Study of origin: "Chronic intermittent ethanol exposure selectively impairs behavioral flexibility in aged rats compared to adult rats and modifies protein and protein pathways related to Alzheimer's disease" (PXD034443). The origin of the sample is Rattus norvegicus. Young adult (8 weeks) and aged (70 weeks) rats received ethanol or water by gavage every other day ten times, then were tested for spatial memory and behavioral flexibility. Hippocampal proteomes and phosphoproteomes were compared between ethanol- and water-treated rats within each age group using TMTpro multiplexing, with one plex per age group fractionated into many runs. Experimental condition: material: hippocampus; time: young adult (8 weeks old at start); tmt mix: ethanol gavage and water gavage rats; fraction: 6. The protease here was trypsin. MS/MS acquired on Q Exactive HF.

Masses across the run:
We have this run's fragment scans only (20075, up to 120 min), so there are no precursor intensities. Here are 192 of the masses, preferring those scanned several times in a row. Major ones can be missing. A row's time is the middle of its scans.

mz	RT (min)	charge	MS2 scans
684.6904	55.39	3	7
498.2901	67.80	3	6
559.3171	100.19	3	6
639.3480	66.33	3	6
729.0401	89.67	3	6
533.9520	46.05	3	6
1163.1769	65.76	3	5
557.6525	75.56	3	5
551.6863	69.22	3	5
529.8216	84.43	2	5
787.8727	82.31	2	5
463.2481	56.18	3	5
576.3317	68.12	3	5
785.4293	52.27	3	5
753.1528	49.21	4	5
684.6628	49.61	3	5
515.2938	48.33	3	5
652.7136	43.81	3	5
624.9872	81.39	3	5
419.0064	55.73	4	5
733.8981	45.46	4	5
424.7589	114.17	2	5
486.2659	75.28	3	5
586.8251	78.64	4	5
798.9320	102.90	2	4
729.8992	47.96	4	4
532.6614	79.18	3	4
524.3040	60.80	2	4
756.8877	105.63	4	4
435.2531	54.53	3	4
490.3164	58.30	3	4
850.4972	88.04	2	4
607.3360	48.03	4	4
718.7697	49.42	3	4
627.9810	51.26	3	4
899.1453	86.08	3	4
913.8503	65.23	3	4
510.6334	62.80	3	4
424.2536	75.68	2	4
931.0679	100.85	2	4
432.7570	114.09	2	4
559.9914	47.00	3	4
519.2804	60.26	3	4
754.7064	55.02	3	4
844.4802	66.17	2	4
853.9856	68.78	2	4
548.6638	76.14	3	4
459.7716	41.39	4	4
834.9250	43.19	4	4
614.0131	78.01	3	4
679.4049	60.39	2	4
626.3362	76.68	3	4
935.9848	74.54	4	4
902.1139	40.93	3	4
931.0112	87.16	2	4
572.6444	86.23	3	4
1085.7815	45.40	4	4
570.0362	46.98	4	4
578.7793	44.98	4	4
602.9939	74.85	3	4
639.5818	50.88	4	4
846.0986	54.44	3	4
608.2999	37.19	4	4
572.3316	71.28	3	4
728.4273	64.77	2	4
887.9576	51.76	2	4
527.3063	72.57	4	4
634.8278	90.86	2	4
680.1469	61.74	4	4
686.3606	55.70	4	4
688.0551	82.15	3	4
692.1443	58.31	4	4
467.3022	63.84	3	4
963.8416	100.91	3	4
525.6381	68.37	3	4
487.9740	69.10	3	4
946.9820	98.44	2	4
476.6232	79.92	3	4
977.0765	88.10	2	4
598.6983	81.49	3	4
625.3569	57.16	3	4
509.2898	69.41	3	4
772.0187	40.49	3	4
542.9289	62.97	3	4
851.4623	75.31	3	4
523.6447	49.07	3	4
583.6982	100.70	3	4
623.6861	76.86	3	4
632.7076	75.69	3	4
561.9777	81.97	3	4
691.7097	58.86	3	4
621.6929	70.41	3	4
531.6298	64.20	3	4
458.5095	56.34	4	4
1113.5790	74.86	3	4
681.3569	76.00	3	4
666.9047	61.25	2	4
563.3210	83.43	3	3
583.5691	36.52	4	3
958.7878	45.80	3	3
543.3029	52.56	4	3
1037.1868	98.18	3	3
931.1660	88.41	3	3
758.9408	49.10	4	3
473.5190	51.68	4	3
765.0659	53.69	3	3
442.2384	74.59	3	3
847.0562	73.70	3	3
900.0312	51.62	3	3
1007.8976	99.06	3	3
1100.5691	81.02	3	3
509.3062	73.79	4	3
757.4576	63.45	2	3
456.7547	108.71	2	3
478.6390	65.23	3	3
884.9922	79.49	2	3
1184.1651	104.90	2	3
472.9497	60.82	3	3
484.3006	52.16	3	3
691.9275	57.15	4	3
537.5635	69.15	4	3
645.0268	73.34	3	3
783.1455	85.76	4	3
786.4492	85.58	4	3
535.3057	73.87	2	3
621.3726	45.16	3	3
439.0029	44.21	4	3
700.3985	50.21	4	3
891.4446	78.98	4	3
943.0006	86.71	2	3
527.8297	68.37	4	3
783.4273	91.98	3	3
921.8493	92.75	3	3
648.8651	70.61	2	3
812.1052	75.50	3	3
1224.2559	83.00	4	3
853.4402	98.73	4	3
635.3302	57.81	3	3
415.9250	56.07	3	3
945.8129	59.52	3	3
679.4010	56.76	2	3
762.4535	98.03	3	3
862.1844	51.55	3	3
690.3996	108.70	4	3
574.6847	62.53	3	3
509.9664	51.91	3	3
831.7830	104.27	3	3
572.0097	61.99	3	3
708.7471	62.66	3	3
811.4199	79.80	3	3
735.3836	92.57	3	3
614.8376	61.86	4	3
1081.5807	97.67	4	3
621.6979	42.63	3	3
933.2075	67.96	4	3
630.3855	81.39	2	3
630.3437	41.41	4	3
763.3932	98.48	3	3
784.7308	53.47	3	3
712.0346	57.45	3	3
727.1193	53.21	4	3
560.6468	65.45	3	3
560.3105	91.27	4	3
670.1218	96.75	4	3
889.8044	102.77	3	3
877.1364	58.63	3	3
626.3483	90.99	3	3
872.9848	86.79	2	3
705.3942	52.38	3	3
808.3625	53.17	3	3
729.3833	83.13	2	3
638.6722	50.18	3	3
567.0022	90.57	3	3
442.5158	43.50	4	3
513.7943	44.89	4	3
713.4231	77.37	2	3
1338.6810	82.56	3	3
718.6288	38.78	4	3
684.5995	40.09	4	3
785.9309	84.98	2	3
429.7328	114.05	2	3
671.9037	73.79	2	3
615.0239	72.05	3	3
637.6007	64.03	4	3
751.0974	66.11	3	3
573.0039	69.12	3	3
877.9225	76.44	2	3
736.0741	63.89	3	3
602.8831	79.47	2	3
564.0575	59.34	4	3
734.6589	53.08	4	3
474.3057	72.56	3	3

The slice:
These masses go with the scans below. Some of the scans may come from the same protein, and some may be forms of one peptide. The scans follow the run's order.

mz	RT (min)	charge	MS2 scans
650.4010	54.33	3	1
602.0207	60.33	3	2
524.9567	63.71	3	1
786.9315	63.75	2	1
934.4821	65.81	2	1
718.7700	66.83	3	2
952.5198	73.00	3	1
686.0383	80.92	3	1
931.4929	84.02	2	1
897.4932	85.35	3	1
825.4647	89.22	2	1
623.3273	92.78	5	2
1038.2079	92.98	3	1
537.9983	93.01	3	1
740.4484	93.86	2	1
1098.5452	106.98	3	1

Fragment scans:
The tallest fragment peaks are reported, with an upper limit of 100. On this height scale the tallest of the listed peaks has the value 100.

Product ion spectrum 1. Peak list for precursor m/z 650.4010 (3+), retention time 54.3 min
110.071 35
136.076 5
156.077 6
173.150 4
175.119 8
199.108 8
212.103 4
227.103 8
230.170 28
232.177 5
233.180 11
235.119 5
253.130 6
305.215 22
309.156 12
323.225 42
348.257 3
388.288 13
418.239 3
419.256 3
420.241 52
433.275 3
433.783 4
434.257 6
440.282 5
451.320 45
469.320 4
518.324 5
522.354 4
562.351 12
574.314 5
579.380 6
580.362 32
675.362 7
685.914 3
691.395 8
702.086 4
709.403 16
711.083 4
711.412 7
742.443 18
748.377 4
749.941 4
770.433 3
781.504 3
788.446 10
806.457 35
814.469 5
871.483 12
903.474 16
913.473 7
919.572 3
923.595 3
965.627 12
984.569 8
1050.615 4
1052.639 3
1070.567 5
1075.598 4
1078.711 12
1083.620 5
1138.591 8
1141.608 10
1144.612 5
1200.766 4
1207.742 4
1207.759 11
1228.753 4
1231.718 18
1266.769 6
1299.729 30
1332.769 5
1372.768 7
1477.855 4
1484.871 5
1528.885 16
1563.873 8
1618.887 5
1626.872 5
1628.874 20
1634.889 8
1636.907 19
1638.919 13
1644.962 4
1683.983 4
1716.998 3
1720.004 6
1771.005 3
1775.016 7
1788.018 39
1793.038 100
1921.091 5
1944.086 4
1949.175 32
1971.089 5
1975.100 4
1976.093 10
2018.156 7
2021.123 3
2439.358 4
Match: [TMTpro]-EK[TMTpro]VIEYQK[TMTpro] (very likely, 90%)
Annotation: 136.076 (imm Y) | 305.215 (cleaved tag) | 433.783 (b2++) | 434.257 (b1+) | 451.320 (y1+) | 562.351 (y2-NH3+) | 579.380 (y2+) | 685.914 (b6++) | 742.443 (y3+) | 749.941 (b7++) | 871.483 (y4+) | 965.627 (b3+) | 984.569 (y5+) | 1078.711 (b4+) | 1207.759 (b5+)

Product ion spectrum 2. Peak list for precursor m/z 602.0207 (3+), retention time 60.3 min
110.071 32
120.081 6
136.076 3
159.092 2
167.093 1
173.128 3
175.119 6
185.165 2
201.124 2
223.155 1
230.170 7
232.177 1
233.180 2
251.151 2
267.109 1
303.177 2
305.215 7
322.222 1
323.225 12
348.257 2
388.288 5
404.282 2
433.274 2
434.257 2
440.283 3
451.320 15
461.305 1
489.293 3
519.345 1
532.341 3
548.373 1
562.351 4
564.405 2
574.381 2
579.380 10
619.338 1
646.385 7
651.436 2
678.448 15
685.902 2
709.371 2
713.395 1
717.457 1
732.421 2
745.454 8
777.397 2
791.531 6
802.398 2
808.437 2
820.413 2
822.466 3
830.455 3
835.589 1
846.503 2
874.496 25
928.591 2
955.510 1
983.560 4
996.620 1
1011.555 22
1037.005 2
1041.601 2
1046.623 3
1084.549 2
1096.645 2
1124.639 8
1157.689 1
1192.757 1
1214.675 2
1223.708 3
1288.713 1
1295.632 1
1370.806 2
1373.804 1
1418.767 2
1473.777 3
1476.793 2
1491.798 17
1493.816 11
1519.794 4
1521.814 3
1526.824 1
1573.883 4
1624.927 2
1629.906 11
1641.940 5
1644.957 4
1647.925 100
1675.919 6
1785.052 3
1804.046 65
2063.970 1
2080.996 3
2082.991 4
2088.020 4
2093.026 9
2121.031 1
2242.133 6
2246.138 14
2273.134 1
Match: [TMTpro]-ESSTVFELK[TMTpro]R (very likely, 90%)
Annotation: 120.081 (imm F) | 175.119 (y1+) | 305.215 (cleaved tag) | 434.257 (b1+) | 685.902 (y9++) | 709.371 (b4+) | 808.437 (b5+) | 955.510 (b6+) | 996.620 (y5+) | 1084.549 (b7+) | 1370.806 (y9+) | 1804.046 (prec+)

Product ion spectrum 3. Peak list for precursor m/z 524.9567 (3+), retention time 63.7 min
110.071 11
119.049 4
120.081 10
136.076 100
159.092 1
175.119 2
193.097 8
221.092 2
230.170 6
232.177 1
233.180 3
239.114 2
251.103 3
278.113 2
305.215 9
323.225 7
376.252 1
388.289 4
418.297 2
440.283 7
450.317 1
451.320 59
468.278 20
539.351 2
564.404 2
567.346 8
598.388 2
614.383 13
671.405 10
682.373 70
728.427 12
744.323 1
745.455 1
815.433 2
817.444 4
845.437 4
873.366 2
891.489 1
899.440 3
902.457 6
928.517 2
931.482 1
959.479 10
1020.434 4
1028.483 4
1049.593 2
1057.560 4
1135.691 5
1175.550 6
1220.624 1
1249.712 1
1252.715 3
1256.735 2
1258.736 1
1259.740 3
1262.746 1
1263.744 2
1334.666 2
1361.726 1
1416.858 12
Match: [TMTpro]-YVDYGGYK[TMTpro] (near certain, 99%)
Annotation: 136.076 (imm Y) | 193.097 (int(YG-CO)) | 221.092 (int(YG)) | 278.113 (int(YGG)) | 305.215 (cleaved tag) | 440.283 (a1+) | 451.320 (y1+) | 468.278 (b1+) | 539.351 (a2+) | 567.346 (b2+) | 614.383 (y2+) | 671.405 (y3+) | 682.373 (b3+) | 728.427 (y4+) | 817.444 (a4+) | 845.437 (b4+) | 891.489 (y5+) | 902.457 (b5+) | 931.482 (a6+) | 959.479 (b6+)

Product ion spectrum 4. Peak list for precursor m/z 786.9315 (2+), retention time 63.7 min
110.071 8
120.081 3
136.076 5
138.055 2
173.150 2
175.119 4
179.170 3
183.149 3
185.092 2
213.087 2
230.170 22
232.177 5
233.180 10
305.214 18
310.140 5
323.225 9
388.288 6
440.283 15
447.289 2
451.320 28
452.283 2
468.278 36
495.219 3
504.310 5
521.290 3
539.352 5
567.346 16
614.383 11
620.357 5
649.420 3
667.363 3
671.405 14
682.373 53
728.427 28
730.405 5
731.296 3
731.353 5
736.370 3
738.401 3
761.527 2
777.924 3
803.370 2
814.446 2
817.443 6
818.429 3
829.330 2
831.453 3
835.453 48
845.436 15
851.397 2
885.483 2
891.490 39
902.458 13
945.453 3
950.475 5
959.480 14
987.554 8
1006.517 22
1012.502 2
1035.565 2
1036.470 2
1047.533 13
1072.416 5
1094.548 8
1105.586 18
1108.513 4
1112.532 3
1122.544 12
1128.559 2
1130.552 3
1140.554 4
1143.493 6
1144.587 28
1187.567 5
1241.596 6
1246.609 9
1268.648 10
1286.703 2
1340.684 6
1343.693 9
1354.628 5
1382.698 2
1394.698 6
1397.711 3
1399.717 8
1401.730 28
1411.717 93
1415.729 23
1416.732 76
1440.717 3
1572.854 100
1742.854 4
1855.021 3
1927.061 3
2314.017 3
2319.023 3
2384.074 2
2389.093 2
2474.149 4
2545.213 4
Same neutral mass as scan 3, at another charge and at about the same time. The peaks in common include that scan's b4+, b5+, b6+, y1+, y2+, y3+, y4+ and y5+.
Match: [TMTpro]-YVDYGGYK[TMTpro] (near certain, 99%)
Annotation: 136.076 (imm Y) | 305.214 (cleaved tag) | 440.283 (a1+) | 451.320 (y1+) | 468.278 (b1+) | 539.352 (a2+) | 567.346 (b2+) | 614.383 (y2+) | 671.405 (y3+) | 682.373 (b3+) | 728.427 (y4+) | 777.924 (prec-H2O++) | 817.443 (a4+) | 845.436 (b4+) | 891.490 (y5+) | 902.458 (b5+) | 959.480 (b6+) | 1006.517 (y6+) | 1094.548 (a7+) | 1105.586 (y7+) | 1122.544 (b7+) | 1572.854 (prec+)

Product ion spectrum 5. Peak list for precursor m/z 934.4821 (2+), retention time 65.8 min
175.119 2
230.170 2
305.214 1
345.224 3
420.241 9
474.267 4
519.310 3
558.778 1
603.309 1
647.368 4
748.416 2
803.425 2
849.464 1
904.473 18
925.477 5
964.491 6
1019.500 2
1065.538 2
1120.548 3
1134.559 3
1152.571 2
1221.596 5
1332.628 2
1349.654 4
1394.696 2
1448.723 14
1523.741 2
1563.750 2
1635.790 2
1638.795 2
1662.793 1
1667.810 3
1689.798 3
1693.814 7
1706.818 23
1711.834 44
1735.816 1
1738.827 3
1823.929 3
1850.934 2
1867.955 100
Match: [TMTpro]-DVQTTDTSIEELGR (near certain, 99%)
Annotation: 175.119 (y1+) | 305.214 (cleaved tag) | 345.224 (y3+) | 420.241 (b1+) | 474.267 (y4+) | 519.310 (b2+) | 603.309 (y5+) | 647.368 (b3+) | 748.416 (b4+) | 803.425 (y7+) | 849.464 (b5+) | 904.473 (y8+) | 925.477 (prec-H2O++) | 964.491 (b6+) | 1019.500 (y9+) | 1065.538 (b7+) | 1120.548 (y10+) | 1134.559 (b8-H2O+) | 1152.571 (b8+) | 1221.596 (y11+) | 1332.628 (y12-NH3+) | 1349.654 (y12+) | 1394.696 (b10+) | 1448.723 (y13+) | 1523.741 (b11+) | 1867.955 (prec+)

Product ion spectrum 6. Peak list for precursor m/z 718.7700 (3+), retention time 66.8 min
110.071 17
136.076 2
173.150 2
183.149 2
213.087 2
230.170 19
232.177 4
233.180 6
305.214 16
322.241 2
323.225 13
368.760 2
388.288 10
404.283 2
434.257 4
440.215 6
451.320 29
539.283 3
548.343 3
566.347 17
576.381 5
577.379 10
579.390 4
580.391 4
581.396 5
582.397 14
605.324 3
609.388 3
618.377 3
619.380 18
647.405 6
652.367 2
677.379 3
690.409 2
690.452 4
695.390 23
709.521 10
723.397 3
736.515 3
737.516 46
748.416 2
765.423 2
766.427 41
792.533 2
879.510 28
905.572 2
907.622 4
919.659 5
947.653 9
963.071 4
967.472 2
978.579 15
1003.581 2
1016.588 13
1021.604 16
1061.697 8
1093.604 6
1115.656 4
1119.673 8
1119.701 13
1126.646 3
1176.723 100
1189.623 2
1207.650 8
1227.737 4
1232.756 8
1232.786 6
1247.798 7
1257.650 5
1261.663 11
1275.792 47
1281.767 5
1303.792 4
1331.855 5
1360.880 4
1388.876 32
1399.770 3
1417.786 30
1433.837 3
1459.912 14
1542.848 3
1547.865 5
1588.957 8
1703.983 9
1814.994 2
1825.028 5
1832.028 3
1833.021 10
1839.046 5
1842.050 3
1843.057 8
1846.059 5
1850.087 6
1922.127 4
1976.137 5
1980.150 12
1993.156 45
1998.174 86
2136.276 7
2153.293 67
Match: [TMTpro]-K[TMTpro]PINDVLAEDK[TMTpro] (near certain, 99%)
Annotation: 305.214 (cleaved tag) | 440.215 (int(PIND)) | 451.320 (y1+) | 539.283 (int(PINDV)) | 566.347 (y2+) | 652.367 (int(PINDVL)) | 677.379 (y3-H2O+) | 695.390 (y3+) | 709.521 (a1+) | 737.516 (b1+) | 748.416 (y4-H2O+) | 766.427 (y4+) | 879.510 (y5+) | 919.659 (a3+) | 947.653 (b3+) | 978.579 (y6+) | 1061.697 (b4+) | 1093.604 (y7+) | 1176.723 (b5+) | 1207.650 (y8+) | 1247.798 (a6+) | 1275.792 (b6+) | 1360.880 (a7+) | 1388.876 (b7+) | 1399.770 (y10-H2O+) | 1417.786 (y10+) | 1459.912 (b8+) | 1588.957 (b9+) | 1703.983 (b10+)

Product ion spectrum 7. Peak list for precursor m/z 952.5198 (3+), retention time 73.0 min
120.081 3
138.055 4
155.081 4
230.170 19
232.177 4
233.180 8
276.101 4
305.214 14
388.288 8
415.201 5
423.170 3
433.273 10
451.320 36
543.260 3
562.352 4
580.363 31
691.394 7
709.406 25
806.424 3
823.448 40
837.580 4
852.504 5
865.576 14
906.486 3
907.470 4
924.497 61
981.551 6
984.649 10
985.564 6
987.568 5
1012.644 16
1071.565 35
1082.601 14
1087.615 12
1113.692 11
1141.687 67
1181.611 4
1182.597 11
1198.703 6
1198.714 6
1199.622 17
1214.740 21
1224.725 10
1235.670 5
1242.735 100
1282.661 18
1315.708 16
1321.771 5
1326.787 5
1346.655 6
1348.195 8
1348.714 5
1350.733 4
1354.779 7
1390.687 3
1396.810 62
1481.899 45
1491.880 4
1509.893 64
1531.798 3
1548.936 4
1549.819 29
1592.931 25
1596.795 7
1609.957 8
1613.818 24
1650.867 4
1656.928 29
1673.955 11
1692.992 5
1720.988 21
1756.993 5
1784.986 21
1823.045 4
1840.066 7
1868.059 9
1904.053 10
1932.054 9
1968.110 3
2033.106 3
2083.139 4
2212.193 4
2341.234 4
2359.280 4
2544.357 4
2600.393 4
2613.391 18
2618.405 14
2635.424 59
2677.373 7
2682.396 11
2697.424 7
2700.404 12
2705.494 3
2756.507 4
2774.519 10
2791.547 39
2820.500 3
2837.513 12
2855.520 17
Match: [TMTpro]-QK[TMTpro]FETPGIM[Oxidation]QFTNEEK[TMTpro] (near certain, 99%)
Annotation: 120.081 (imm F) | 155.081 (int(PG)) | 276.101 (int(M[Oxidation]Q)) | 305.214 (cleaved tag) | 415.201 (int(PGIM[Oxidation])) | 423.170 (int(M[Oxidation]QF)) | 433.273 (b1+) | 451.320 (y1+) | 543.260 (int(PGIM[Oxidation]Q)) | 562.352 (y2-H2O+) | 580.363 (y2+) | 691.394 (y3-H2O+) | 709.406 (y3+) | 806.424 (y4-NH3+) | 823.448 (y4+) | 837.580 (a2+) | 865.576 (b2+) | 906.486 (y5-H2O+) | 907.470 (y5-NH3+) | 924.497 (y5+) | 984.649 (a3+) | 1012.644 (b3+) | 1071.565 (y6+) | 1113.692 (a4+) | 1141.687 (b4+) | 1181.611 (y7-H2O+) | 1182.597 (y7-NH3+) | 1199.622 (y7+) | 1214.740 (a5+) | 1224.725 (b5-H2O+) | 1242.735 (b5+) | 1282.661 (y8-CH4SO+) | 1321.771 (b6-H2O+) | 1346.655 (y8+) | 1396.810 (b7+) | 1481.899 (a8+) | 1491.880 (b8-H2O+) | 1509.893 (b8+) | 1549.819 (y11-CH4SO+) | 1592.931 (b9-CH4SO+) | 1596.795 (y11-NH3+) | 1613.818 (y11+) | 1650.867 (y12-CH4SO+) | 1656.928 (b9+) | 1720.988 (b10-CH4SO+) | 1756.993 (a10+) | 1784.986 (b10+) | 1868.059 (b11-CH4SO+) | 1904.053 (a11+) | 1932.054 (b11+) | 2033.106 (b12+) | 2083.139 (b13-CH4SO+) | 2212.193 (b14-CH4SO+) | 2341.234 (b15-CH4SO+) | 2359.280 (y15-CH4SO+)

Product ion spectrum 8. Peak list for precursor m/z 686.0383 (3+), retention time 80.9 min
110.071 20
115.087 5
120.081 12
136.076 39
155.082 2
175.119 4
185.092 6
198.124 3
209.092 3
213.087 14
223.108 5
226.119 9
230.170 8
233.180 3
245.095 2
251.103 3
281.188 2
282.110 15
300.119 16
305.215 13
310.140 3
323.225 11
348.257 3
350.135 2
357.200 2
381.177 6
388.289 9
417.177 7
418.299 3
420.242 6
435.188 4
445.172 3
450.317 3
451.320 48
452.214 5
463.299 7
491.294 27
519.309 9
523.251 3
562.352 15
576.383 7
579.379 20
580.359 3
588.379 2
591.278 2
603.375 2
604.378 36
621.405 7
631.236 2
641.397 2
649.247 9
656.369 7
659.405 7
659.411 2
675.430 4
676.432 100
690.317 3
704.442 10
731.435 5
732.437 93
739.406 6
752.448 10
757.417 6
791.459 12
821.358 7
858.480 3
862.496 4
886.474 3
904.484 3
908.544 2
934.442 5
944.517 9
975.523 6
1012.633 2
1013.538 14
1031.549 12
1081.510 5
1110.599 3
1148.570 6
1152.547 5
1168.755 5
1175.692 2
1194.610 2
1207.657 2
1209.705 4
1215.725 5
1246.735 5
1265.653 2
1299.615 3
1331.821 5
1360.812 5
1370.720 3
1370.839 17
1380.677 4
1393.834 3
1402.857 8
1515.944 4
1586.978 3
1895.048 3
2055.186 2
Match: [TMTpro]-WLQPDSYADPQK[TMTpro] (near certain, 99%)
Annotation: 136.076 (imm Y) | 185.092 (int(PD-CO)) | 198.124 (int(QP-CO)) | 213.087 (int(PD)) | 223.108 (int(SY-CO)) | 226.119 (int(QP)) | 251.103 (int(SY)) | 282.110 (int(PDS-H2O)) | 300.119 (int(PDS)) | 305.215 (cleaved tag) | 350.135 (int(YAD)) | 451.320 (y1+) | 463.299 (a1+) | 491.294 (b1+) | 562.352 (y2-NH3+) | 576.383 (a2+) | 579.379 (y2+) | 604.378 (b2+) | 649.247 (int(PDSYAD)) | 659.405 (y3-NH3+) | 676.432 (y3+) | 704.442 (a3+) | 732.437 (b3+) | 791.459 (y4+) | 862.496 (y5+) | 944.517 (b5+) | 1013.538 (b6-H2O+) | 1031.549 (b6+) | 1194.610 (b7+) | 1265.653 (b8+) | 1380.677 (b9+)

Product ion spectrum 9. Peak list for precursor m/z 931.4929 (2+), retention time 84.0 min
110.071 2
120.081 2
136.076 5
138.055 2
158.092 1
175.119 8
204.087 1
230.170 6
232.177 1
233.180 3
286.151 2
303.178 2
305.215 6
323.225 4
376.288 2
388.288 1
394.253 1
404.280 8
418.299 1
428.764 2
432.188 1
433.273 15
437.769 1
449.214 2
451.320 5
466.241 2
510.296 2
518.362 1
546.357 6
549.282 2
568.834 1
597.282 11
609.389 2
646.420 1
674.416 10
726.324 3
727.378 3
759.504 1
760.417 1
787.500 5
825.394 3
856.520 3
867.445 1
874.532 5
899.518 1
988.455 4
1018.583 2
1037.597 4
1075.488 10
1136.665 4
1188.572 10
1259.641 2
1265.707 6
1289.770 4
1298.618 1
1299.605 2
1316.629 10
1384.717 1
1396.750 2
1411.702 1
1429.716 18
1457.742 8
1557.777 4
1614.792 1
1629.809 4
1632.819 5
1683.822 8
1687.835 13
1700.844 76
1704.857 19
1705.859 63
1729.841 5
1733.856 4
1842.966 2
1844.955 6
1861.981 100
Match: [TMTpro]-QLQLSYVEMYQR (near certain, 99%)
Annotation: 136.076 (imm Y) | 158.092 (y1-NH3+) | 175.119 (y1+) | 286.151 (y2-NH3+) | 303.178 (y2+) | 305.215 (cleaved tag) | 433.273 (b1+) | 449.214 (y3-NH3+) | 466.241 (y3+) | 518.362 (a2+) | 546.357 (b2+) | 597.282 (y4+) | 646.420 (a3+) | 674.416 (b3+) | 726.324 (y5+) | 759.504 (a4+) | 787.500 (b4+) | 825.394 (y6+) | 856.520 (b5-H2O+) | 874.532 (b5+) | 988.455 (y7+) | 1037.597 (b6+) | 1075.488 (y8+) | 1136.665 (b7+) | 1188.572 (y9+) | 1265.707 (b8+) | 1298.618 (y10-H2O+) | 1299.605 (y10-NH3+) | 1316.629 (y10+) | 1396.750 (b9+) | 1411.702 (y11-H2O+) | 1429.716 (y11+) | 1861.981 (prec+)

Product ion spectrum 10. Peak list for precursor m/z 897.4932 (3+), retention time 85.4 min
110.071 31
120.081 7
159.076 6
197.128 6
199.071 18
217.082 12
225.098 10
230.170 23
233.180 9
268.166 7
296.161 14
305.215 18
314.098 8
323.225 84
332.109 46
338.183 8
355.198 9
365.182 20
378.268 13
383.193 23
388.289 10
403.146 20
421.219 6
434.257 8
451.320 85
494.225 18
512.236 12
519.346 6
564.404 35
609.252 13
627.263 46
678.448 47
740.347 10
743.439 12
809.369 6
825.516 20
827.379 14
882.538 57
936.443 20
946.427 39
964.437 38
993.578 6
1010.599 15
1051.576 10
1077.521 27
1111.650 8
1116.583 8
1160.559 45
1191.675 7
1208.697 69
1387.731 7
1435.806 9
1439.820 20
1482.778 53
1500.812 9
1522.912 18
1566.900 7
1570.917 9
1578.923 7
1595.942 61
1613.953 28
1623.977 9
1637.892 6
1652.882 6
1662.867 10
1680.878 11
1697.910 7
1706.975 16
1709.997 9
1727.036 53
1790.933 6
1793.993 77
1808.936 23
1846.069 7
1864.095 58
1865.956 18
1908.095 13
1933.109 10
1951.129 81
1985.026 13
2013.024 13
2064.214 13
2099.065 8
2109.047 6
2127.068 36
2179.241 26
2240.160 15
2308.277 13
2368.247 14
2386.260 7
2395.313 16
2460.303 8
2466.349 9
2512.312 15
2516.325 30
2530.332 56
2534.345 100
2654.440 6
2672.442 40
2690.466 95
Match: [TMTpro]-Q[Ammonia-loss]LASEDISHITPTQGFNIK[TMTpro] (long shot, 35%) or something else (likely, 65%)
Annotation: 110.071 (imm H) | 120.081 (imm F) | 305.215 (cleaved tag) | 314.098 (int(SED-H2O)) | 332.109 (int(SED)) | 338.183 (int(ISH)) | 403.146 (int(ASED)) | 451.320 (y1+) | 564.404 (y2+) | 678.448 (y3+) | 825.516 (y4+) | 882.538 (y5+) | 993.578 (y6-NH3+) | 1010.599 (y6+) | 1111.650 (y7+) | 1191.675 (y8-NH3+) | 1208.697 (y8+) | 1482.778 (b11+) | 1652.882 (a13+) | 1662.867 (b13-H2O+) | 1680.878 (b13+) | 1790.933 (b14-H2O+) | 1808.936 (b14+) | 1865.956 (b15+) | 1985.026 (a16+) | 2013.024 (b16+) | 2099.065 (a17+) | 2109.047 (b17-H2O+) | 2127.068 (b17+) | 2240.160 (b18+) | 2690.466 (prec+)

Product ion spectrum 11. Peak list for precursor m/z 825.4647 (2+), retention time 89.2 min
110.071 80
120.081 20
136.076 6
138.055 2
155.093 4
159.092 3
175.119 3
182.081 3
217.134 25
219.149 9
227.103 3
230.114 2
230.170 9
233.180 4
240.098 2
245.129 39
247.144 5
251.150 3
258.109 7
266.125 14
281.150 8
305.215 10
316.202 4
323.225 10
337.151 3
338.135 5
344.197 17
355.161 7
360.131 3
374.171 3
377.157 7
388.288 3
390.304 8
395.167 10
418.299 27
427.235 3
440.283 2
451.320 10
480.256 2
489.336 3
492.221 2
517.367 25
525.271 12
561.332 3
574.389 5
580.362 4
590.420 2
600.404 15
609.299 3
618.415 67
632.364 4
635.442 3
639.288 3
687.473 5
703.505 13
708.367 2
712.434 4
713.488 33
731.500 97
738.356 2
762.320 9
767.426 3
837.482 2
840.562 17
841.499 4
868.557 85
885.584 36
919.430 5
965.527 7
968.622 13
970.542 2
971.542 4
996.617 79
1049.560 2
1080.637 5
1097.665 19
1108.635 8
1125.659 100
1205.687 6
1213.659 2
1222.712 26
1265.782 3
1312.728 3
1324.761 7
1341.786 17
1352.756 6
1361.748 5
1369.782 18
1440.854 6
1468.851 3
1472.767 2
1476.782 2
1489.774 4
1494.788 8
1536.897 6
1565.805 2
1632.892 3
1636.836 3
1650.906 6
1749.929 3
Match: [TMTpro]-IVTIHQEPFVY (near certain, 99%)
Annotation: 110.071 (imm H) | 120.081 (imm F) | 136.076 (imm Y) | 182.081 (y1+) | 217.134 (int(PF-CO)) | 219.149 (int(FV-CO)) | 227.103 (int(EP)) | 230.114 (int(QE-CO)) | 240.098 (int(QE-H2O)) | 245.129 (int(PF)) | 247.144 (int(FV)) | 251.150 (int(IH)) | 258.109 (int(QE)) | 266.125 (int(HQ)) | 281.150 (y2+) | 305.215 (cleaved tag) | 337.151 (int(QEP-H2O)) | 344.197 (int(PFV)) | 355.161 (int(QEP)) | 374.171 (int(EPF)) | 377.157 (int(HQE-H2O)) | 390.304 (a1+) | 395.167 (int(HQE)) | 418.299 (b1+) | 480.256 (int(TIHQ)) | 492.221 (int(HQEP)) | 517.367 (b2+) | 525.271 (y4+) | 590.420 (a3+) | 600.404 (b3-H2O+) | 618.415 (b3+) | 703.505 (a4+) | 713.488 (b4-H2O+) | 731.500 (b4+) | 840.562 (a5+) | 868.557 (b5+) | 919.430 (y7+) | 968.622 (a6+) | 996.617 (b6+) | 1097.665 (a7+) | 1108.635 (b7-NH3+) | 1125.659 (b7+) | 1205.687 (b8-NH3+) | 1222.712 (b8+) | 1341.786 (a9+) | 1352.756 (b9-NH3+) | 1369.782 (b9+) | 1440.854 (a10+) | 1468.851 (b10+)

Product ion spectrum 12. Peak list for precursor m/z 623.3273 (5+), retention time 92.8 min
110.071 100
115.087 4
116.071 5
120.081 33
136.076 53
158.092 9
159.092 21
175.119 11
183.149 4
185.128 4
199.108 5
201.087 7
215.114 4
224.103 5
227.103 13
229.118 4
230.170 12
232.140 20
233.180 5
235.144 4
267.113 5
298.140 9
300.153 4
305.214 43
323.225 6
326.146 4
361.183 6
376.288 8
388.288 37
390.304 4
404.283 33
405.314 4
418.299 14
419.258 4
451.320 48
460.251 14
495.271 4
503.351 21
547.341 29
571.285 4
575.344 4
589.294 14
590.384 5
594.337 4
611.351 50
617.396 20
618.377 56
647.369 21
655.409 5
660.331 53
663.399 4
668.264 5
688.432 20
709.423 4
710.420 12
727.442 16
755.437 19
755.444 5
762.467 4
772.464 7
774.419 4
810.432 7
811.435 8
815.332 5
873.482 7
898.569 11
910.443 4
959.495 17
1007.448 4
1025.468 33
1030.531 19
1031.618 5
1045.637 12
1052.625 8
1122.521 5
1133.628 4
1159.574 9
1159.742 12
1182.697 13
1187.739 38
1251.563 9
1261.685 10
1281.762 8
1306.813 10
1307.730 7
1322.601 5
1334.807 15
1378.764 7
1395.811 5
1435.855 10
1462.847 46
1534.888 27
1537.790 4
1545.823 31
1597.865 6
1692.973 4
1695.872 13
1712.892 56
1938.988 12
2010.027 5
Match: [TMTpro]-VVNAPIFHVNSDDPEAVMYVC[Carbamidomethyl]K[TMTpro] (near certain, 99%)
Annotation: 110.071 (imm H) | 120.081 (imm F) | 136.076 (imm Y) | 199.108 (int(PE-CO)) | 201.087 (int(EA)) | 227.103 (int(PE)) | 298.140 (int(PEA)) | 300.153 (int(EAV)) | 305.214 (cleaved tag) | 376.288 (a1+) | 404.283 (b1+) | 451.320 (y1+) | 495.271 (int(PIFH)) | 503.351 (b2+) | 594.337 (int(PIFHV)) | 611.351 (y2+) | 617.396 (b3+) | 688.432 (b4+) | 710.420 (y3+) | 873.482 (y4+) | 898.569 (b6+) | 1045.637 (b7+) | 1182.697 (b8+) | 1281.762 (b9+) | 1395.811 (b10+) | 1597.865 (b12+) | 1695.872 (b13-NH3+) | 1712.892 (b13+) | 1938.988 (b15+) | 2010.027 (b16+)

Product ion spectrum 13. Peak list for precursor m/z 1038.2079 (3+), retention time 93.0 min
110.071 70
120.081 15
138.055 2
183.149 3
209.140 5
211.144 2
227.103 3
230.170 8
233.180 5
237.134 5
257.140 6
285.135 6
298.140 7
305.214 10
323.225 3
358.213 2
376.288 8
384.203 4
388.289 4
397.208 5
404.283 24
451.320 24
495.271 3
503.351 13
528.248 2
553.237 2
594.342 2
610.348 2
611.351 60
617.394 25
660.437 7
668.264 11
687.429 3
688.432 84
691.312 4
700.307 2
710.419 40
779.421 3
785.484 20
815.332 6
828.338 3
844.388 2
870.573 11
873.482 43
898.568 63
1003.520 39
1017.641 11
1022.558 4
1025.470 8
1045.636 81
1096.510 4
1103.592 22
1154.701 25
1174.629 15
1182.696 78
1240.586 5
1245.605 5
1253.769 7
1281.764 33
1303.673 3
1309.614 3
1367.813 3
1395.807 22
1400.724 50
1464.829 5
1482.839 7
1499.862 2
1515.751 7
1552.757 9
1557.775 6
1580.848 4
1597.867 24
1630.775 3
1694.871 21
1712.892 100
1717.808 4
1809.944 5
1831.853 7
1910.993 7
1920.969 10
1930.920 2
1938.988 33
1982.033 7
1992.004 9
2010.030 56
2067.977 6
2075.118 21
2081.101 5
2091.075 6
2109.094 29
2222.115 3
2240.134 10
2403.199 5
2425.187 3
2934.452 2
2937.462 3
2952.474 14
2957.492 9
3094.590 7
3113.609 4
The same neutral mass as scan 12, in a different charge state and at about the same time. Shared peaks include scan 12's b12+, b13+, b15+, b16+, y1+, y2+, y3+ and y4+.
Match: [TMTpro]-VVNAPIFHVNSDDPEAVMYVC[Carbamidomethyl]K[TMTpro] (near certain, 99%)
Annotation: 110.071 (imm H) | 120.081 (imm F) | 183.149 (int(PI-CO)) | 209.140 (int(HV-CO)) | 211.144 (int(PI)) | 227.103 (int(PE)) | 237.134 (int(HV)) | 257.140 (int(FH-CO)) | 285.135 (int(FH)) | 298.140 (int(PEA)) | 305.214 (cleaved tag) | 358.213 (int(PIF)) | 376.288 (a1+) | 384.203 (int(FHV)) | 397.208 (int(PEAV)) | 404.283 (b1+) | 451.320 (y1+) | 495.271 (int(PIFH)) | 503.351 (b2+) | 528.248 (int(PEAVM)) | 594.342 (int(PIFHV)) | 611.351 (y2+) | 617.394 (b3+) | 660.437 (a4+) | 688.432 (b4+) | 691.312 (int(PEAVMY)) | 710.419 (y3+) | 785.484 (b5+) | 870.573 (a6+) | 873.482 (y4+) | 898.568 (b6+) | 1017.641 (a7+) | 1045.636 (b7+) | 1103.592 (y6+) | 1154.701 (a8+) | 1174.629 (y7+) | 1182.696 (b8+) | 1253.769 (a9+) | 1281.764 (b9+) | 1303.673 (y8+) | 1367.813 (a10+) | 1395.807 (b10+) | 1400.724 (y9+) | 1464.829 (b11-H2O+) | 1482.839 (b11+) | 1515.751 (y10+) | 1580.848 (b12-NH3+) | 1597.867 (b12+) | 1630.775 (y11+) | 1694.871 (b13-H2O+) | 1712.892 (b13+) | 1717.808 (y12+) | 1809.944 (b14+) | 1831.853 (y13+) | 1910.993 (a15+) | 1920.969 (b15-H2O+) | 1930.920 (y14+) | 1938.988 (b15+) | 1982.033 (a16+) | 1992.004 (b16-H2O+) | 2010.030 (b16+) | 2067.977 (y15+) | 2081.101 (a17+) | 2091.075 (b17-H2O+) | 2109.094 (b17+) | 2222.115 (b18-H2O+) | 2240.134 (b18+) | 2403.199 (b19+) | 2425.187 (y18+)

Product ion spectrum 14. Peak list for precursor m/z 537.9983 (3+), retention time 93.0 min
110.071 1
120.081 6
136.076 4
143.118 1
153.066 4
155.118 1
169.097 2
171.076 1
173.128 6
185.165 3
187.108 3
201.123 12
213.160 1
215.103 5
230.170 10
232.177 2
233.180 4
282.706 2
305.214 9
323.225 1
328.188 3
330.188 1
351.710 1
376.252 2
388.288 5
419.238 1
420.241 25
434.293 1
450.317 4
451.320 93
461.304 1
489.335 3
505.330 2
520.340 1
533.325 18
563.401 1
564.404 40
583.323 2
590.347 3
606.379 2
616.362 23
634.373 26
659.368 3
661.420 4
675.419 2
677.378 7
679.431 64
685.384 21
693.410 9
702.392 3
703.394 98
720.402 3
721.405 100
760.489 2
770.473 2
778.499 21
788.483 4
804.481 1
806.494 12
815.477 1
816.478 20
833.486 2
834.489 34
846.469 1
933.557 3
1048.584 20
Match: [TMTpro]-DLTSIVDIK[TMTpro] (near certain, 99%)
Annotation: 173.128 (int(SI-CO)) | 185.165 (int(IV-CO)) | 187.108 (int(VD-CO)) | 201.123 (int(SI)) | 213.160 (int(IV)) | 215.103 (int(VD)) | 282.706 (y2++) | 305.214 (cleaved tag) | 328.188 (int(IVD)) | 420.241 (b1+) | 434.293 (y1-NH3+) | 451.320 (y1+) | 505.330 (a2+) | 533.325 (b2+) | 564.404 (y2+) | 606.379 (a3+) | 616.362 (b3-H2O+) | 634.373 (b3+) | 661.420 (y3-H2O+) | 679.431 (y3+) | 693.410 (a4+) | 703.394 (b4-H2O+) | 721.405 (b4+) | 760.489 (y4-H2O+) | 778.499 (y4+) | 806.494 (prec++) | 816.478 (b5-H2O+) | 834.489 (b5+) | 933.557 (b6+) | 1048.584 (b7+)

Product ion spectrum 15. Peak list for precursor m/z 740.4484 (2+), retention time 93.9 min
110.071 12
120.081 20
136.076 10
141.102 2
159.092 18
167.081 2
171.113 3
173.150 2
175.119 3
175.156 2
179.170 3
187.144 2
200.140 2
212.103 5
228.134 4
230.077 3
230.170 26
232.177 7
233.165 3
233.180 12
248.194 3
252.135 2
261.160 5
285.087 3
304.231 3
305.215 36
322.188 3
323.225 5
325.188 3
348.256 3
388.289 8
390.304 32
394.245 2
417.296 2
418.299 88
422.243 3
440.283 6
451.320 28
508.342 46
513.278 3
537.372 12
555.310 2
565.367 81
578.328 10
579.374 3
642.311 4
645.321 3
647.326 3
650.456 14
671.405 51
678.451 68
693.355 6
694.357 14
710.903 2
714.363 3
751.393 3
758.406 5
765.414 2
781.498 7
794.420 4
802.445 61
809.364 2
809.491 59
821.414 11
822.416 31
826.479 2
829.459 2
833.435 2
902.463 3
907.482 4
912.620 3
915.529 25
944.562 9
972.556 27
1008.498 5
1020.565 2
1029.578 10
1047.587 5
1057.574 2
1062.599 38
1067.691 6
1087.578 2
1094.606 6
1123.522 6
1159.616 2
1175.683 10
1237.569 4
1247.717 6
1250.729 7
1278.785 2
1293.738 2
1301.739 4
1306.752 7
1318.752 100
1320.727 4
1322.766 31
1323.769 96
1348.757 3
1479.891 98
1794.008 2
Match: [TMTpro]-LFIMYGK[TMTpro] (near certain, 99%)
Annotation: 120.081 (imm F) | 136.076 (imm Y) | 233.165 (int(FI-CO)) | 261.160 (int(FI)) | 305.215 (cleaved tag) | 390.304 (a1+) | 418.299 (b1+) | 451.320 (y1+) | 508.342 (y2+) | 537.372 (a2+) | 565.367 (b2+) | 650.456 (a3+) | 671.405 (y3+) | 678.451 (b3+) | 781.498 (a4+) | 802.445 (y4+) | 809.491 (b4+) | 915.529 (y5+) | 944.562 (a5+) | 972.556 (b5+) | 1029.578 (b6+) | 1062.599 (y6+) | 1479.891 (prec+)

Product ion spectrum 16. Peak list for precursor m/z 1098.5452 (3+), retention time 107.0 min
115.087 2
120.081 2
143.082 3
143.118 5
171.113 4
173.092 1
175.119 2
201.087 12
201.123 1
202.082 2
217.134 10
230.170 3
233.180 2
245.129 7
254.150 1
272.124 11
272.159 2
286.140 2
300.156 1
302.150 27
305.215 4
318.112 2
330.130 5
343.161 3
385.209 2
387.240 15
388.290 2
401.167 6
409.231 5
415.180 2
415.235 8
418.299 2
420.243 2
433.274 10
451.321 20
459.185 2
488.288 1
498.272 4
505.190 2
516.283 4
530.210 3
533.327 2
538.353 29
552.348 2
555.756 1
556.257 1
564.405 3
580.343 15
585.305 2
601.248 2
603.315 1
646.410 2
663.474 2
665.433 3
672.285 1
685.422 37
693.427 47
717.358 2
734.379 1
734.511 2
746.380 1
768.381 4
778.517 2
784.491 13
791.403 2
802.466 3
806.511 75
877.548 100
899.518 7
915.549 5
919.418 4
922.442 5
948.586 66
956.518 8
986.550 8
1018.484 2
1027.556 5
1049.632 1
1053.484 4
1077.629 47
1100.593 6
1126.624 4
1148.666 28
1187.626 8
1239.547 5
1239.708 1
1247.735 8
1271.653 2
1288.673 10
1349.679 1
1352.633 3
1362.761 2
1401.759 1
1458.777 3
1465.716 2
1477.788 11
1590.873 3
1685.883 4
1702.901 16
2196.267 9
Match: [TMTpro]-EWNGMMGELLSGQADMIVAPLTINNER (very likely, 90%)
Annotation: 175.119 (y1+) | 305.215 (cleaved tag) | 717.358 (b3-NH3+) | 734.379 (b3+) | 746.380 (y6+) | 791.403 (b4+) | 922.442 (b5+) | 956.518 (y8+) | 1027.556 (y9+) | 1053.484 (b6+) | 1126.624 (y10+) | 1239.547 (b8+) | 1239.708 (y11+) | 1352.633 (b9+) | 1465.716 (b10+)

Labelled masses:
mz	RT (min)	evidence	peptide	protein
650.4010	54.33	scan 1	[TMTpro]-EK[TMTpro]VIEYQK[TMTpro]	Lzts3
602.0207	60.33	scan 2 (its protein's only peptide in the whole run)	[TMTpro]-ESSTVFELK[TMTpro]R	Elob (rests on one peptide)
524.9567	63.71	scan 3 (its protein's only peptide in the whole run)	[TMTpro]-YVDYGGYK[TMTpro]	Akap1 (rests on one peptide)
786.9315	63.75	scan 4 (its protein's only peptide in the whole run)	[TMTpro]-YVDYGGYK[TMTpro]	Akap1 (rests on one peptide)
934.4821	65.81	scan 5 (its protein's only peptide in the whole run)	[TMTpro]-DVQTTDTSIEELGR	Stoml2 (rests on one peptide)
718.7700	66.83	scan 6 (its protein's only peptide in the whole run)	[TMTpro]-K[TMTpro]PINDVLAEDK[TMTpro]	Mrps22 (rests on one peptide)
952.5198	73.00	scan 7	[TMTpro]-QK[TMTpro]FETPGIM[Oxidation]QFTNEEK[TMTpro]	Ogdh
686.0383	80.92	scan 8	[TMTpro]-WLQPDSYADPQK[TMTpro]	Mycbp2
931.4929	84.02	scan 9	[TMTpro]-QLQLSYVEMYQR	Lzts3
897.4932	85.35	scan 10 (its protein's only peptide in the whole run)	[TMTpro]-Q[Ammonia-loss]LASEDISHITPTQGFNIK[TMTpro] (only a guess)	Arl3, if the peptide is right (rests on one peptide)
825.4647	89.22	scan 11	[TMTpro]-IVTIHQEPFVY	Grin1
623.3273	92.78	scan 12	[TMTpro]-VVNAPIFHVNSDDPEAVMYVC[Carbamidomethyl]K[TMTpro]	Ogdh
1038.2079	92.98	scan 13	[TMTpro]-VVNAPIFHVNSDDPEAVMYVC[Carbamidomethyl]K[TMTpro]	Ogdh
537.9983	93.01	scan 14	[TMTpro]-DLTSIVDIK[TMTpro]	Mycbp2
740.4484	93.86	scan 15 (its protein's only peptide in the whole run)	[TMTpro]-LFIMYGK[TMTpro]	Osbpl2 (rests on one peptide)
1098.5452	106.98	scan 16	[TMTpro]-EWNGMMGELLSGQADMIVAPLTINNER	Grin1

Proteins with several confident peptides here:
- Scans 1 and 9: 2 peptides of Leucine zipper putative tumor suppressor 3 (Lzts3, Q8K1Q4). These scans cover residues 640-659 of its 703 residues.
- Scans 7, 12 and 13: 2 peptides of 2-oxoglutarate dehydrogenase complex component E1 (Ogdh, Q5XI78). These scans cover residues 236-251 and 467-488 of its 1023 residues.
- Scans 8 and 14: 2 peptides of RCR-type E3 ubiquitin transferase (Mycbp2, A0A8I6A2N3). These scans cover residues 2371-2382 and 3931-3939 of its 4865 residues.
- Scans 11 and 16: 2 peptides of Glutamate receptor ionotropic, NMDA 1 (Grin1, P35439). These scans cover residues 400-410 and 497-523 of its 938 residues.